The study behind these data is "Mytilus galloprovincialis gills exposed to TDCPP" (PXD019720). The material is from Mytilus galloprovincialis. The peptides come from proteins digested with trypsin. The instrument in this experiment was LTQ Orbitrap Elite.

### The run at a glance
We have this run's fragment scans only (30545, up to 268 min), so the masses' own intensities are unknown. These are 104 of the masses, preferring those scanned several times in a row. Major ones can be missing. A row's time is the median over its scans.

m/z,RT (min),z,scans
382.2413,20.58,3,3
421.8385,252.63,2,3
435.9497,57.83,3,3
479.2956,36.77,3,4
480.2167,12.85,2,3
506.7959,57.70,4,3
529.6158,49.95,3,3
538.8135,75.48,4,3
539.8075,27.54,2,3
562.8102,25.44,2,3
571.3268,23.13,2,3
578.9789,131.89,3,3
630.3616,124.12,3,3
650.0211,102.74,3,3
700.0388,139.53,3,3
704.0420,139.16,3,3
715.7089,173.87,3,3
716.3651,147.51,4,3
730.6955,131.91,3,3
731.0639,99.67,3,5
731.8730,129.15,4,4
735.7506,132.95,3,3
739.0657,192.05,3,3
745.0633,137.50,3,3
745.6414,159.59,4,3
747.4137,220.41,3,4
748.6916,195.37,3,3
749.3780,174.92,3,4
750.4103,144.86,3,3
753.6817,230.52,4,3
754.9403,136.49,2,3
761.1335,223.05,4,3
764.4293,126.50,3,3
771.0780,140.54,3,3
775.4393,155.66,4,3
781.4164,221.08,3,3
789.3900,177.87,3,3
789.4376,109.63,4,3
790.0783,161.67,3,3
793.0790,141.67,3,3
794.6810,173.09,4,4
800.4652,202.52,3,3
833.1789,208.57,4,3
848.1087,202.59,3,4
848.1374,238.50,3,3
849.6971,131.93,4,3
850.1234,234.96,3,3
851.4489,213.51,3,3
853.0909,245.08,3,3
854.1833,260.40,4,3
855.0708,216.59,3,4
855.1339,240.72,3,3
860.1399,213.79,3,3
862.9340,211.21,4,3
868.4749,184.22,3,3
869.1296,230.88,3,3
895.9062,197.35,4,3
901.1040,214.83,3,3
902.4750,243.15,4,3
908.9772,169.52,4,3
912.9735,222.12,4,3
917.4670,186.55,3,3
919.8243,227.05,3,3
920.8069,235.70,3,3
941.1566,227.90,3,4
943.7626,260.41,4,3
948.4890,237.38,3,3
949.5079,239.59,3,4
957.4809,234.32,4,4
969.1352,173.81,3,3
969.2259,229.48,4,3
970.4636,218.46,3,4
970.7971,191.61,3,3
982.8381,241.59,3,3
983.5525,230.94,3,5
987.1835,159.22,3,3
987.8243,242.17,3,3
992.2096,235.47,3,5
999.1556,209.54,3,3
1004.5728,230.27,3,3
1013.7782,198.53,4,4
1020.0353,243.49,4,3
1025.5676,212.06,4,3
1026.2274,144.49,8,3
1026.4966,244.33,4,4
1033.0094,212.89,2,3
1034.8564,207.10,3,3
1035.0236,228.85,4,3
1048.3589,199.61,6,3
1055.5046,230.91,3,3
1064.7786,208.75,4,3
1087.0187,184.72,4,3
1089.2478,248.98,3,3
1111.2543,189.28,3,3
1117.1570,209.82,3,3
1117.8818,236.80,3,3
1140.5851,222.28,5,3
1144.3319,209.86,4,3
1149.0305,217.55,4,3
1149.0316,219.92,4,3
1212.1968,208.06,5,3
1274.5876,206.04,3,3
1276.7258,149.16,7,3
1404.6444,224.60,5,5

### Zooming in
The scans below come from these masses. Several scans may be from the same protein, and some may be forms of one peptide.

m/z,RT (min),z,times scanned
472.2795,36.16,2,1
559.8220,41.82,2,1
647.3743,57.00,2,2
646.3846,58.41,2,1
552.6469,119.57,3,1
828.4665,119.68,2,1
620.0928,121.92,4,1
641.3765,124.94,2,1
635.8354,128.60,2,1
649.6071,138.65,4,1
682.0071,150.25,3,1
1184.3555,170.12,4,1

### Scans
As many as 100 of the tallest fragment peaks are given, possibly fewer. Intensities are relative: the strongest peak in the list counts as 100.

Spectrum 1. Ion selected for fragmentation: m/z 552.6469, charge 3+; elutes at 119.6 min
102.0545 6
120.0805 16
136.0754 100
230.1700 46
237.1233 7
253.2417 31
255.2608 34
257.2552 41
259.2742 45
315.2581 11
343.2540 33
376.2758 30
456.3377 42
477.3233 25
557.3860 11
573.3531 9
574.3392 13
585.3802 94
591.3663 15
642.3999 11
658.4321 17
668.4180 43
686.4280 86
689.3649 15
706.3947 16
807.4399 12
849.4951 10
Best match: (+229.16)-ILETYTDNTK(+229.16) (confident, 99%)
From: Poly [ADP-ribose] polymerase (MGAL_10B072802, A0A8B6CNC1)
Interpreted peaks:
- 102.0545: imm(E)
- 136.0754: imm(Y)
- 230.1700: tag ion
- 315.2581: a1
- 343.2540: b1
- 376.2758: y1
- 456.3377: b2
- 477.3233: y2
- 557.3860: a3
- 573.3531: y3-18
- 574.3392: y3-17
- 585.3802: b3
- 591.3663: y3
- 658.4321: a4
- 668.4180: b4-18
- 686.4280: b4
- 689.3649: y4-17
- 706.3947: y4
- 807.4399: y5
- 849.4951: b5

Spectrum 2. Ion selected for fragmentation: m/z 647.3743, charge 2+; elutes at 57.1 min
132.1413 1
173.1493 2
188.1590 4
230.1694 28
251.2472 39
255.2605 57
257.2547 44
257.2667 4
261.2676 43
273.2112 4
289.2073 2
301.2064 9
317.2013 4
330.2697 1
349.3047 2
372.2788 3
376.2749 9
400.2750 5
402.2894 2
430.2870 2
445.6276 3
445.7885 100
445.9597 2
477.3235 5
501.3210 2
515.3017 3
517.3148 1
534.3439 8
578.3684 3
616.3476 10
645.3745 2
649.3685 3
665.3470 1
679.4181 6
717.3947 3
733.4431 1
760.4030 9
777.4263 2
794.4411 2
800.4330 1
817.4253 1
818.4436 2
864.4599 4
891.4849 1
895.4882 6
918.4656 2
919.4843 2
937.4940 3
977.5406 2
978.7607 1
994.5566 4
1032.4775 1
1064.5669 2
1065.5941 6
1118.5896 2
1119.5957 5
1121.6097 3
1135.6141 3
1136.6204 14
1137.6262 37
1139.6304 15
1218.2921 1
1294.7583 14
Best match: (+229.16)-SLSQDGTK(+229.16) (probable, 90%)
From: Cilia- and flagella-associated protein 46 (MGAL_10B045638, A0A8B6CHP5)
Interpreted peaks:
- 230.1694: tag ion
- 289.2073: a1
- 317.2013: b1
- 376.2749: y1
- 402.2894: a2
- 430.2870: b2
- 477.3235: y2
- 517.3148: b3
- 534.3439: y3
- 645.3745: b4
- 649.3685: y4
- 760.4030: b5
- 777.4263: y5
- 817.4253: b6
- 864.4599: y6
- 918.4656: b7
- 977.5406: y7

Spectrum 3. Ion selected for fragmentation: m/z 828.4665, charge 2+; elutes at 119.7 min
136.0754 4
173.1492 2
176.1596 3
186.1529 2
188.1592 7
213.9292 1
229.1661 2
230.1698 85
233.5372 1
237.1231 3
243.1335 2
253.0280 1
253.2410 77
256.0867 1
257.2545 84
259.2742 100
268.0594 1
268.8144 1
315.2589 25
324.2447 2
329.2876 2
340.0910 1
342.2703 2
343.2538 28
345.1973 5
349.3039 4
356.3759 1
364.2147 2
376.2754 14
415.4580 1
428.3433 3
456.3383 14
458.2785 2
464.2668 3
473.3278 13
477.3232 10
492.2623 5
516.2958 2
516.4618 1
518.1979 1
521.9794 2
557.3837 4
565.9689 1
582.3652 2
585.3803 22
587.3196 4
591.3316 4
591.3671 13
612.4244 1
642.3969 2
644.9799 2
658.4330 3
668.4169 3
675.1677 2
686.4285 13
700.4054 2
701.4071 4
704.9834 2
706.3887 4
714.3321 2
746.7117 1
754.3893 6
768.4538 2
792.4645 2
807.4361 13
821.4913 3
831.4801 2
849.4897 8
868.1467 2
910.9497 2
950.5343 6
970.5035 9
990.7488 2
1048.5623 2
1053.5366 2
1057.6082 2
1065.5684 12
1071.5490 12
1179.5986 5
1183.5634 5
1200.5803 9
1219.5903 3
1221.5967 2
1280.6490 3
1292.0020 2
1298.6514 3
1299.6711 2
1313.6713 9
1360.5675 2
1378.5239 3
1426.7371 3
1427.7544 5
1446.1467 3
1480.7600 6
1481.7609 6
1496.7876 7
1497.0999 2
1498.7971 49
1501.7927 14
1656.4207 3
Same neutral mass as scan 1, in a different charge state and at about the same time. Shared peaks include that scan's b3, b4, b5, y1, y2, y3, y4 and y5.
Best match: (+229.16)-ILETYTDNTK(+229.16) (confident, 99%)
From: Poly [ADP-ribose] polymerase (MGAL_10B072802, A0A8B6CNC1)
Interpreted peaks:
- 136.0754: imm(Y)
- 230.1698: tag ion
- 315.2589: a1
- 343.2538: b1
- 376.2754: y1
- 428.3433: a2
- 456.3383: b2
- 477.3232: y2
- 557.3837: a3
- 585.3803: b3
- 591.3671: y3
- 658.4330: a4
- 668.4169: b4-18
- 686.4285: b4
- 706.3887: y4
- 807.4361: y5
- 821.4913: a5
- 831.4801: b5-18
- 849.4897: b5
- 950.5343: b6
- 970.5035: y6
- 1053.5366: y7-18
- 1065.5684: b7
- 1071.5490: y7
- 1179.5986: b8
- 1183.5634: y8-17
- 1200.5803: y8
- 1280.6490: b9
- 1313.6713: y9

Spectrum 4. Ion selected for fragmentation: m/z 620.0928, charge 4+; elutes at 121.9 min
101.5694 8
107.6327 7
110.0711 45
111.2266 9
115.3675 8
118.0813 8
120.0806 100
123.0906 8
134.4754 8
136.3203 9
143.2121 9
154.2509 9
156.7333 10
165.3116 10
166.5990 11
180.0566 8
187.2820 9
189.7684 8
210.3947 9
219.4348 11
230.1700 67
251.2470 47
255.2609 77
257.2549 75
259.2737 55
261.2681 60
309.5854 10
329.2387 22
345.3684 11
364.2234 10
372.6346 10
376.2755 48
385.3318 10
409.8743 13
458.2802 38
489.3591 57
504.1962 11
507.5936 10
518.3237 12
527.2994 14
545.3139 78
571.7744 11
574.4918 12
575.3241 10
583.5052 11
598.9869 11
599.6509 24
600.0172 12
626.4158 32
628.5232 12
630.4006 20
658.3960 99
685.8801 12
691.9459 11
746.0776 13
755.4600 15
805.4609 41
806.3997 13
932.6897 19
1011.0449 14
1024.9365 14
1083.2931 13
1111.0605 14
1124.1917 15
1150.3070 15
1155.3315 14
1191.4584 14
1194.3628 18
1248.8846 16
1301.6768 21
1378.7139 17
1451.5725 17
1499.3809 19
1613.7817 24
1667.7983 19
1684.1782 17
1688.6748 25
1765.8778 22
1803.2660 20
Best match: (+229.16)-VESLFTDDDK(+229.16)NEHLK(+229.16) (confident, 99%)
From: Rho GDP-dissociation inhibitor 3 (MGAL_10B057277, A0A8B6CIZ4)
Interpreted peaks:
- 110.0711: imm(H)
- 120.0806: imm(F)
- 230.1700: tag ion
- 329.2387: b1
- 376.2755: y1
- 458.2802: b2
- 489.3591: y2
- 527.2994: b3-18
- 545.3139: b3
- 626.4158: y3
- 630.4006: a4
- 658.3960: b4
- 755.4600: y4
- 805.4609: b5

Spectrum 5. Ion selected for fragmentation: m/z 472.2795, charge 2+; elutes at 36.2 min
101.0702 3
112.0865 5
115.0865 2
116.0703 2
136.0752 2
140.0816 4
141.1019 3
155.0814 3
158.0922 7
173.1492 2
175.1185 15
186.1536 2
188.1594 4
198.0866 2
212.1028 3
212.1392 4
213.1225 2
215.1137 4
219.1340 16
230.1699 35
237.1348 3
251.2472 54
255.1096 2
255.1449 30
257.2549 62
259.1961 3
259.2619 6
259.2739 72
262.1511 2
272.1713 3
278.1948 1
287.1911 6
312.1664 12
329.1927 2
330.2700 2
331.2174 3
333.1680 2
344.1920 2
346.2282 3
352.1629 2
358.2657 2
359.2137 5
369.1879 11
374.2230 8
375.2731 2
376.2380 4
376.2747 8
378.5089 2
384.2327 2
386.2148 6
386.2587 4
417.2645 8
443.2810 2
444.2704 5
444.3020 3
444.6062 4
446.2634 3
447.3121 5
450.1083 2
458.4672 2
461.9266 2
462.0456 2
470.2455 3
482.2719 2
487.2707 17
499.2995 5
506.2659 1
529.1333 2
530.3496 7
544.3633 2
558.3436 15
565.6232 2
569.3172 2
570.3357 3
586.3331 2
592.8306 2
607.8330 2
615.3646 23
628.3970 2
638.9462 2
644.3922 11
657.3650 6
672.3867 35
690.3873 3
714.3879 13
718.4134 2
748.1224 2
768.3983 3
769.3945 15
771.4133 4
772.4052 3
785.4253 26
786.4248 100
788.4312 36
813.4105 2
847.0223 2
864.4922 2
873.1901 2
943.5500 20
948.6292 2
Best match: (+229.16)-GSAIGGPR (confident, 99%)
From: SAM domain-containing protein (MGAL_10B018605, A0A8B6GTJ4)
Interpreted peaks:
- 112.0865: imm(R-17)
- 158.0922: y1-17
- 175.1185: y1
- 212.1028: internal-GGP
- 230.1699: tag ion
- 255.1449: y2-17
- 259.1961: a1
- 272.1713: y2
- 287.1911: b1
- 312.1664: y3-17
- 329.1927: y3
- 346.2282: a2
- 369.1879: y4-17
- 374.2230: b2
- 386.2148: y4
- 417.2645: a3
- 482.2719: y5-17
- 499.2995: y5
- 530.3496: a4
- 558.3436: b4
- 570.3357: y6
- 615.3646: b5
- 644.3922: a6
- 657.3650: y7
- 672.3867: b6
- 943.5500: p

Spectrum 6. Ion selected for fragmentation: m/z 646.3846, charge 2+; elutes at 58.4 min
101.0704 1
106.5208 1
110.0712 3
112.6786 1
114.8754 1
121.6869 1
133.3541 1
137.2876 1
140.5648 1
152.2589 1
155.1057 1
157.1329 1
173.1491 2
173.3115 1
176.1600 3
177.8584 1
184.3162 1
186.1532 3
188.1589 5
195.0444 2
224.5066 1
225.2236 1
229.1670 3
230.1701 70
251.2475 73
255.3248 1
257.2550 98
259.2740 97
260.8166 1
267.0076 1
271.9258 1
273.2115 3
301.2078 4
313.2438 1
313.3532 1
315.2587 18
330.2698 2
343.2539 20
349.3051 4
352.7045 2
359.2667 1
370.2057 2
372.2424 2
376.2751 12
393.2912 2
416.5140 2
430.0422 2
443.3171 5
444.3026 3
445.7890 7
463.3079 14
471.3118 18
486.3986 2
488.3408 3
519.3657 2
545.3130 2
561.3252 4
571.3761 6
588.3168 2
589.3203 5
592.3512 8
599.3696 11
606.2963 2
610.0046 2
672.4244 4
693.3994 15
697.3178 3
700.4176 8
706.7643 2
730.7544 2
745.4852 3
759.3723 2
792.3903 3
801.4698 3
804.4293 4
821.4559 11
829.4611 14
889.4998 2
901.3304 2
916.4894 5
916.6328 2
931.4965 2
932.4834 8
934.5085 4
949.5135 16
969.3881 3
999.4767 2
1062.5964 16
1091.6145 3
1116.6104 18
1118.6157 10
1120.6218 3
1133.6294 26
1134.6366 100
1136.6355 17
Best match: (+229.16)-LQQTESK(+229.16) (confident, 99%)
From: Optic atrophy protein 1 (MGAL_10B091414, A0A8B6EEU1)
Interpreted peaks:
- 101.0704: imm(Q)
- 230.1701: tag ion
- 315.2587: a1
- 343.2539: b1
- 376.2751: y1
- 443.3171: a2
- 463.3079: y2
- 471.3118: b2
- 571.3761: a3
- 592.3512: y3
- 599.3696: b3
- 672.4244: a4
- 693.3994: y4
- 700.4176: b4
- 801.4698: a5
- 804.4293: y5-17
- 821.4559: y5
- 829.4611: b5
- 916.4894: b6
- 931.4965: y6-18
- 932.4834: y6-17
- 949.5135: y6

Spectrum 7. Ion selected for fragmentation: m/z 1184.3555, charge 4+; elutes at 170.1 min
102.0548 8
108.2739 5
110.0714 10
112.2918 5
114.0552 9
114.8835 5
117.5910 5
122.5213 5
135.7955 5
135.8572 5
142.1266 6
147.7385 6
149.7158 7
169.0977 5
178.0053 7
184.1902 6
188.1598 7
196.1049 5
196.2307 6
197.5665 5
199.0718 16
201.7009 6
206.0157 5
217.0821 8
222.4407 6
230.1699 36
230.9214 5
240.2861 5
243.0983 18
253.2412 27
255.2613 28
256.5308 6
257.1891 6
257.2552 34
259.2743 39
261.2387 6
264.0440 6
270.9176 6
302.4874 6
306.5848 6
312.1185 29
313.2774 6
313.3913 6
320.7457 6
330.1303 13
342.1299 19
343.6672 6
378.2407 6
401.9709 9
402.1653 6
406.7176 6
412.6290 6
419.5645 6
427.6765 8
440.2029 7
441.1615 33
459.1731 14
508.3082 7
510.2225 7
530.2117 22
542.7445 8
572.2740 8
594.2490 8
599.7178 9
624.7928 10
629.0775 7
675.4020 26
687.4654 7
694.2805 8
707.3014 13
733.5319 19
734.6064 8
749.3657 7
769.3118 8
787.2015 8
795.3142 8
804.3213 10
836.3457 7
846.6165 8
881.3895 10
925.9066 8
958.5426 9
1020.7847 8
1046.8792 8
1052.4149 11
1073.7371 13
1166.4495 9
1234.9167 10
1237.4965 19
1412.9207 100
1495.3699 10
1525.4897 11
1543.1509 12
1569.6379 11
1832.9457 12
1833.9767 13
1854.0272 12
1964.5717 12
Best match: (+42.01)-AESEANPAPEDVHEEDTNAPGYK(+229.16)PPEFEPLENILK(+229.16)K(+229.16) (probable, 90%)
From: Rho GDP-dissociation inhibitor 3 (MGAL_10B057277, A0A8B6CIZ4)
Interpreted peaks:
- 102.0548: imm(E)
- 110.0714: imm(H)
- 114.0552: b1
- 230.1699: tag ion
- 243.0983: b2
- 312.1185: b3-18
- 330.1303: b3
- 342.1299: internal-PED
- 402.1653: internal-SEAN
- 441.1615: b4-18
- 459.1731: b4
- 510.2225: internal-PAPED
- 530.2117: b5
- 675.4020: internal-PGYK(+229.16)
- 707.3014: internal-PEDVHE
- 733.5319: y2
- 795.3142: b8-17
- 846.6165: y3
- 1073.7371: y5
- 1412.9207: y8

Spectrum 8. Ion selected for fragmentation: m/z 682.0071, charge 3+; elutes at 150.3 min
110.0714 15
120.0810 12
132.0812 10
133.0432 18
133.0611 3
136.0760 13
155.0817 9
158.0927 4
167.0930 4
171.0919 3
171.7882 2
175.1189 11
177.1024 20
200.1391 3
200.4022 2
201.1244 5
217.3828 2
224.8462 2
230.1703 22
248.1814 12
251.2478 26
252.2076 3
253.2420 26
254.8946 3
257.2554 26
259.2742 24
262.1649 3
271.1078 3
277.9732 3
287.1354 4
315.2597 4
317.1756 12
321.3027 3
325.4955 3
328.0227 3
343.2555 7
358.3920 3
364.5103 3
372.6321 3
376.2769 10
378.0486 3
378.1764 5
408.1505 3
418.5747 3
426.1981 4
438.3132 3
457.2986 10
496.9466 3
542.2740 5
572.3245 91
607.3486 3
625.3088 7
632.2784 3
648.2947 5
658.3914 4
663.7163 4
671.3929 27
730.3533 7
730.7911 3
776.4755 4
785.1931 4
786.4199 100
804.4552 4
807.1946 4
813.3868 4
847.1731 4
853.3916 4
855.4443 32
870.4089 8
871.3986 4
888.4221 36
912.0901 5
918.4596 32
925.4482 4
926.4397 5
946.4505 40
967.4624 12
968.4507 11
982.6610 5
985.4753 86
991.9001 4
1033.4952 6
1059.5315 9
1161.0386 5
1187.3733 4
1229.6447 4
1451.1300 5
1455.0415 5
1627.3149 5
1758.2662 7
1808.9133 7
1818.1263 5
Best match: (+229.16)-INDVDC(+57.02)LPGTSTFGYR (confident, 99%)
From: NADH dehydrogenase (Ubiquinone) 1 beta subcomplex subunit 2 (MGAL_10B053600, A0A8B6FUE6)
Interpreted peaks:
- 120.0810: imm(F)
- 133.0432: imm(C(cam))
- 136.0760: imm(Y)
- 155.0817: internal-PG
- 158.0927: y1-17
- 175.1189: y1
- 230.1703: tag ion
- 315.2597: a1
- 343.2555: b1
- 378.1764: y3-17
- 457.2986: b2
- 542.2740: y4
- 572.3245: b3
- 625.3088: y5-18
- 671.3929: b4
- 730.3533: y6
- 786.4199: b5
- 813.3868: y7-18
- 870.4089: y8-18
- 871.3986: y8-17
- 888.4221: y8
- 918.4596: a6
- 946.4505: b6
- 967.4624: y9-18
- 968.4507: y9-17
- 985.4753: y9
- 1059.5315: b7

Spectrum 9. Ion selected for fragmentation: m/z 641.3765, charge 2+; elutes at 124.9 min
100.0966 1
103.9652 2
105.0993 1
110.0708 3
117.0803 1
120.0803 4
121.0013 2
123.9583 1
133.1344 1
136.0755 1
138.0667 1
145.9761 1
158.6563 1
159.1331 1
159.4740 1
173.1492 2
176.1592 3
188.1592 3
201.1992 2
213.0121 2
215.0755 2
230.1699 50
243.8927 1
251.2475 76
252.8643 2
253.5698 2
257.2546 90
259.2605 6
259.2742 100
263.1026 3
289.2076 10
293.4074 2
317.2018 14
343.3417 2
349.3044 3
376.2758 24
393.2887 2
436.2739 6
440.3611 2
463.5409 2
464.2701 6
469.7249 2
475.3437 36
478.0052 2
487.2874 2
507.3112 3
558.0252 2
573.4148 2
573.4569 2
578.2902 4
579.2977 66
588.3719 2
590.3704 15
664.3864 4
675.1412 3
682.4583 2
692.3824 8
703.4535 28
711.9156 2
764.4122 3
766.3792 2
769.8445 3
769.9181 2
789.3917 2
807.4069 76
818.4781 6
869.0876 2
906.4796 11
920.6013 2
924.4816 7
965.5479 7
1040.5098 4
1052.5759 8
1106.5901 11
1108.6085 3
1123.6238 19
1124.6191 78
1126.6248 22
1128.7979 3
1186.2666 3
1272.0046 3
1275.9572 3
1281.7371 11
Best match: (+229.16)-SFDIDVK(+229.16) (confident, 99%)
From: Poly [ADP-ribose] polymerase (MGAL_10B072802, A0A8B6CNC1)
Interpreted peaks:
- 120.0803: imm(F)
- 230.1699: tag ion
- 289.2076: a1
- 317.2018: b1
- 376.2758: y1
- 436.2739: a2
- 464.2701: b2
- 475.3437: y2
- 579.2977: b3
- 590.3704: y3
- 664.3864: a4
- 692.3824: b4
- 703.4535: y4
- 789.3917: b5-18
- 807.4069: b5
- 818.4781: y5
- 906.4796: b6
- 965.5479: y6
- 1281.7371: p

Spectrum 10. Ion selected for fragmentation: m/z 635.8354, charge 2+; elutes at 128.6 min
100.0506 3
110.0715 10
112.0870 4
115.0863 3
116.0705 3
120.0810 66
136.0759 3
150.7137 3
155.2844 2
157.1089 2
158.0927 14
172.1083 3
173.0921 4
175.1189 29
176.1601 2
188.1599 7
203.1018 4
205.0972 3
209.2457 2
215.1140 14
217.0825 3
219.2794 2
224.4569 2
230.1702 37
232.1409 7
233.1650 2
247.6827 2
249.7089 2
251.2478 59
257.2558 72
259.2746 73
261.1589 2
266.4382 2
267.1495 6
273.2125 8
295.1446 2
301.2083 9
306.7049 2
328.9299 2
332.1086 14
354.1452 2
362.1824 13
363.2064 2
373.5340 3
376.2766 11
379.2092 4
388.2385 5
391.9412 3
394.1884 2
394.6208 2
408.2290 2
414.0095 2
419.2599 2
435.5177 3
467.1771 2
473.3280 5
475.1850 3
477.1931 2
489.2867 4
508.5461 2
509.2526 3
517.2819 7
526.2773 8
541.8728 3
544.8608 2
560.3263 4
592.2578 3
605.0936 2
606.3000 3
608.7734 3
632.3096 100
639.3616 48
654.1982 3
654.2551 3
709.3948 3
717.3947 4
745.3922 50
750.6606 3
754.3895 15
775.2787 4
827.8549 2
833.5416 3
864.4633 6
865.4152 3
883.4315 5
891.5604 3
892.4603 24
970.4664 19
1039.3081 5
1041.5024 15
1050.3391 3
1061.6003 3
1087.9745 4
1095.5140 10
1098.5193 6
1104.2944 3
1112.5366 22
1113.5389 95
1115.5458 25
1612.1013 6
Best match: (+229.16)-ASEDIFFGR (confident, 99%)
From: AFG3 family protein (MGAL_10B040840, A0A8B6DJM9)
Interpreted peaks:
- 112.0870: imm(R-17)
- 120.0810: imm(F)
- 157.1089: y1-18
- 158.0927: y1-17
- 175.1189: y1
- 205.0972: internal-FG
- 215.1140: y2-17
- 217.0825: internal-SE
- 230.1702: tag ion
- 232.1409: y2
- 233.1650: internal-IF-28
- 261.1589: internal-IF
- 267.1495: internal-FF-28
- 273.2125: a1
- 295.1446: internal-FF
- 301.2083: b1
- 332.1086: internal-SED
- 362.1824: y3-17
- 379.2092: y3
- 388.2385: b2
- 408.2290: internal-IFF
- 489.2867: a3
- 509.2526: y4-17
- 517.2819: b3
- 526.2773: y4
- 632.3096: b4
- 639.3616: y5
- 717.3947: a5
- 745.3922: b5
- 754.3895: y6
- 864.4633: a6
- 865.4152: y7-18
- 883.4315: y7
- 892.4603: b6
- 970.4664: y8

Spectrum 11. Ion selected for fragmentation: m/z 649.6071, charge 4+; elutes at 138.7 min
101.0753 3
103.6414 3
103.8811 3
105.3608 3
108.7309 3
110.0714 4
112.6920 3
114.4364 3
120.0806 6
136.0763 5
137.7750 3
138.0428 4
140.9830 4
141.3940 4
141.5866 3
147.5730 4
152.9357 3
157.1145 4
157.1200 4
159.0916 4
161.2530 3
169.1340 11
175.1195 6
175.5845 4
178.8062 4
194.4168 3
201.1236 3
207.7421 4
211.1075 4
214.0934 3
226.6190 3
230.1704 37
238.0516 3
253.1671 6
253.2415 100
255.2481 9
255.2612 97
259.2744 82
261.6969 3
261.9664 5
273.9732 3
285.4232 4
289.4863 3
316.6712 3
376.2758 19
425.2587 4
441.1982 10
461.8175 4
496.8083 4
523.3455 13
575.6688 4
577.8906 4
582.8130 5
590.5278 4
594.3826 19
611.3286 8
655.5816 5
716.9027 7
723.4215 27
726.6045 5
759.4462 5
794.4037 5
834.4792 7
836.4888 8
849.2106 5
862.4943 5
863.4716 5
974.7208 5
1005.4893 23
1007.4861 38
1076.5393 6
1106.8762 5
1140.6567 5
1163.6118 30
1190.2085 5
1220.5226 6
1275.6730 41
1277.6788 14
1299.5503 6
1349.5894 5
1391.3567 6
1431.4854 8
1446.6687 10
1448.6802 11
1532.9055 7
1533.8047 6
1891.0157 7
Best match: (+229.16)-K(+229.16)MENSDPVEDLREAFK(+229.16) (probable, 90%)
From: EF-hand domain-containing protein (MGAL_10B016975, A0A8B6EFT4)
Interpreted peaks:
- 120.0806: imm(F)
- 230.1704: tag ion
- 376.2758: y1
- 496.8083: y6^2+
- 523.3455: y2
- 594.3826: y3
- 716.9027: y10^2+
- 723.4215: y4
- 862.4943: y5-17
- 1163.6118: b6

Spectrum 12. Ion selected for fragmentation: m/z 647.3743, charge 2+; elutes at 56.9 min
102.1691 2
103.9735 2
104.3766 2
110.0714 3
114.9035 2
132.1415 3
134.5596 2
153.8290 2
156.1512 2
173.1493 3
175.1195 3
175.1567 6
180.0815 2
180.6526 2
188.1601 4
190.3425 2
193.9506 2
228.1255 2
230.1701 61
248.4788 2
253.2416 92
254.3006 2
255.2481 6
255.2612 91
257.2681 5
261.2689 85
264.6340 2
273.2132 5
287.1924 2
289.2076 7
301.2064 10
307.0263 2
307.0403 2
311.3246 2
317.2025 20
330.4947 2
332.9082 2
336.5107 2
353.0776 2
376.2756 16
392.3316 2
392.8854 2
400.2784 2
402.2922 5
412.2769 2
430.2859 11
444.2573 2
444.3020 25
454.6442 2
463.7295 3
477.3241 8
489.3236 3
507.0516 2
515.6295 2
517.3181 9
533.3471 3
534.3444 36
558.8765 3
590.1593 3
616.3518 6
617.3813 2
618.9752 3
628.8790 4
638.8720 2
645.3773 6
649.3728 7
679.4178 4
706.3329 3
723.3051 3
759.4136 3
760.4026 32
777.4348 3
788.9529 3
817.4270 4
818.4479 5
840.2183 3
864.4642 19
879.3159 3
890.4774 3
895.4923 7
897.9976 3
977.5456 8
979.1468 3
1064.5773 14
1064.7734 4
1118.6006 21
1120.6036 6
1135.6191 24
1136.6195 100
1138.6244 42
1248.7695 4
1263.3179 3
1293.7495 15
The same precursor as scan 2 and at about the same time. Recurring here: that scan's b6, y1, y2, y3, y4, y5, y6 and y7.
Best match: (+229.16)-SLSQDGTK(+229.16) (confident, 99%)
From: Cilia- and flagella-associated protein 46 (MGAL_10B045638, A0A8B6CHP5)
Interpreted peaks:
- 230.1701: tag ion
- 289.2076: a1
- 317.2025: b1
- 376.2756: y1
- 402.2922: a2
- 412.2769: b2-18
- 430.2859: b2
- 477.3241: y2
- 489.3236: a3
- 517.3181: b3
- 534.3444: y3
- 617.3813: a4
- 645.3773: b4
- 649.3728: y4
- 759.4136: y5-18
- 760.4026: b5
- 777.4348: y5
- 817.4270: b6
- 864.4642: y6
- 977.5456: y7
- 1293.7495: p

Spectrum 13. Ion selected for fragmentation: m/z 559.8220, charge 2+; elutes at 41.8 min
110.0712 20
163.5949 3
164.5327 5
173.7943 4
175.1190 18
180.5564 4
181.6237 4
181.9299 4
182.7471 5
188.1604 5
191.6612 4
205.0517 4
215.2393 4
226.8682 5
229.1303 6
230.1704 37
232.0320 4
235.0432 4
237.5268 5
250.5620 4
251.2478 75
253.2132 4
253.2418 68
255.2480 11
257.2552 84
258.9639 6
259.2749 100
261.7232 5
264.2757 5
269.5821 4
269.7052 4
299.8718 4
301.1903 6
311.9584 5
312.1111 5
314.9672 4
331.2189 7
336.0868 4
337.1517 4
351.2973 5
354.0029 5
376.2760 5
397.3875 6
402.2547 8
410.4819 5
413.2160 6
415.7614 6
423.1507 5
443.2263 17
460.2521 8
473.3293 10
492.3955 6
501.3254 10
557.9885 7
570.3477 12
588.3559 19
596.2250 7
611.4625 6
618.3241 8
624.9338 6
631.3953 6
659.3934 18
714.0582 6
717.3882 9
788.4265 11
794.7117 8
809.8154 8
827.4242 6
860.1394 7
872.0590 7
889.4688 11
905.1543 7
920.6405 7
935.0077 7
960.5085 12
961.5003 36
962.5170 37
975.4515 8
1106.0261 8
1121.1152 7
Best match: (+229.16)-TAVSAPSTR (probable, 85%)
From: LIM zinc-binding domain-containing protein (MGAL_10B021364, A0A8B6GF22)
Interpreted peaks:
- 175.1190: y1
- 230.1704: tag ion
- 331.2189: b1
- 402.2547: b2
- 443.2263: y4-17
- 460.2521: y4
- 473.3293: a3
- 501.3254: b3
- 570.3477: b4-18
- 588.3559: b4
- 618.3241: y6
- 631.3953: a5
- 659.3934: b5
- 717.3882: y7
- 788.4265: y8

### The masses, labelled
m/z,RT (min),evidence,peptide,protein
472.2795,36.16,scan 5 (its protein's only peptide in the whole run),(+229.16)-GSAIGGPR,SAM domain-containing protein (A0A8B6GTJ4) (rests on one peptide)
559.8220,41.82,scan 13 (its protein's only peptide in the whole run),(+229.16)-TAVSAPSTR,LIM zinc-binding domain-containing protein (A0A8B6GF22) (rests on one peptide)
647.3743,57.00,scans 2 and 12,(+229.16)-SLSQDGTK(+229.16),Cilia- and flagella-associated protein 46 (A0A8B6CHP5)
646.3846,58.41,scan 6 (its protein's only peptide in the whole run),(+229.16)-LQQTESK(+229.16),Optic atrophy protein 1 (A0A8B6EEU1) (rests on one peptide)
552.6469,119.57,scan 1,(+229.16)-ILETYTDNTK(+229.16),Poly [ADP-ribose] polymerase (A0A8B6CNC1)
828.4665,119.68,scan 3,(+229.16)-ILETYTDNTK(+229.16),Poly [ADP-ribose] polymerase (A0A8B6CNC1)
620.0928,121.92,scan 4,(+229.16)-VESLFTDDDK(+229.16)NEHLK(+229.16),Rho GDP-dissociation inhibitor 3 (A0A8B6CIZ4)
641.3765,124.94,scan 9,(+229.16)-SFDIDVK(+229.16),Poly [ADP-ribose] polymerase (A0A8B6CNC1)
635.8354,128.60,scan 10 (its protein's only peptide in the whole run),(+229.16)-ASEDIFFGR,AFG3 family protein (A0A8B6DJM9) (rests on one peptide)
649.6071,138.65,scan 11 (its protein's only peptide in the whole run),(+229.16)-K(+229.16)MENSDPVEDLREAFK(+229.16),EF-hand domain-containing protein (A0A8B6EFT4) (rests on one peptide)
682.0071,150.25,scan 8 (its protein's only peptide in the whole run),(+229.16)-INDVDC(+57.02)LPGTSTFGYR,NADH dehydrogenase (Ubiquinone) 1 beta subcomplex subunit 2 (A0A8B6FUE6) (rests on one peptide)
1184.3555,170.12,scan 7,(+42.01)-AESEANPAPEDVHEEDTNAPGYK(+229.16)PPEFEPLENILK(+229.16)K(+229.16),Rho GDP-dissociation inhibitor 3 (A0A8B6CIZ4)

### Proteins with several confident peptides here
- Scans 1, 3 and 9: 2 peptides of Poly [ADP-ribose] polymerase (MGAL_10B072802, A0A8B6CNC1). These scans cover residues 202-208 and 335-344 of its 528 residues.
- Scans 4 and 7: 2 peptides of Rho GDP-dissociation inhibitor 3 (MGAL_10B057277, A0A8B6CIZ4). These scans cover residues 2-37 and 175-189 of its 201 residues.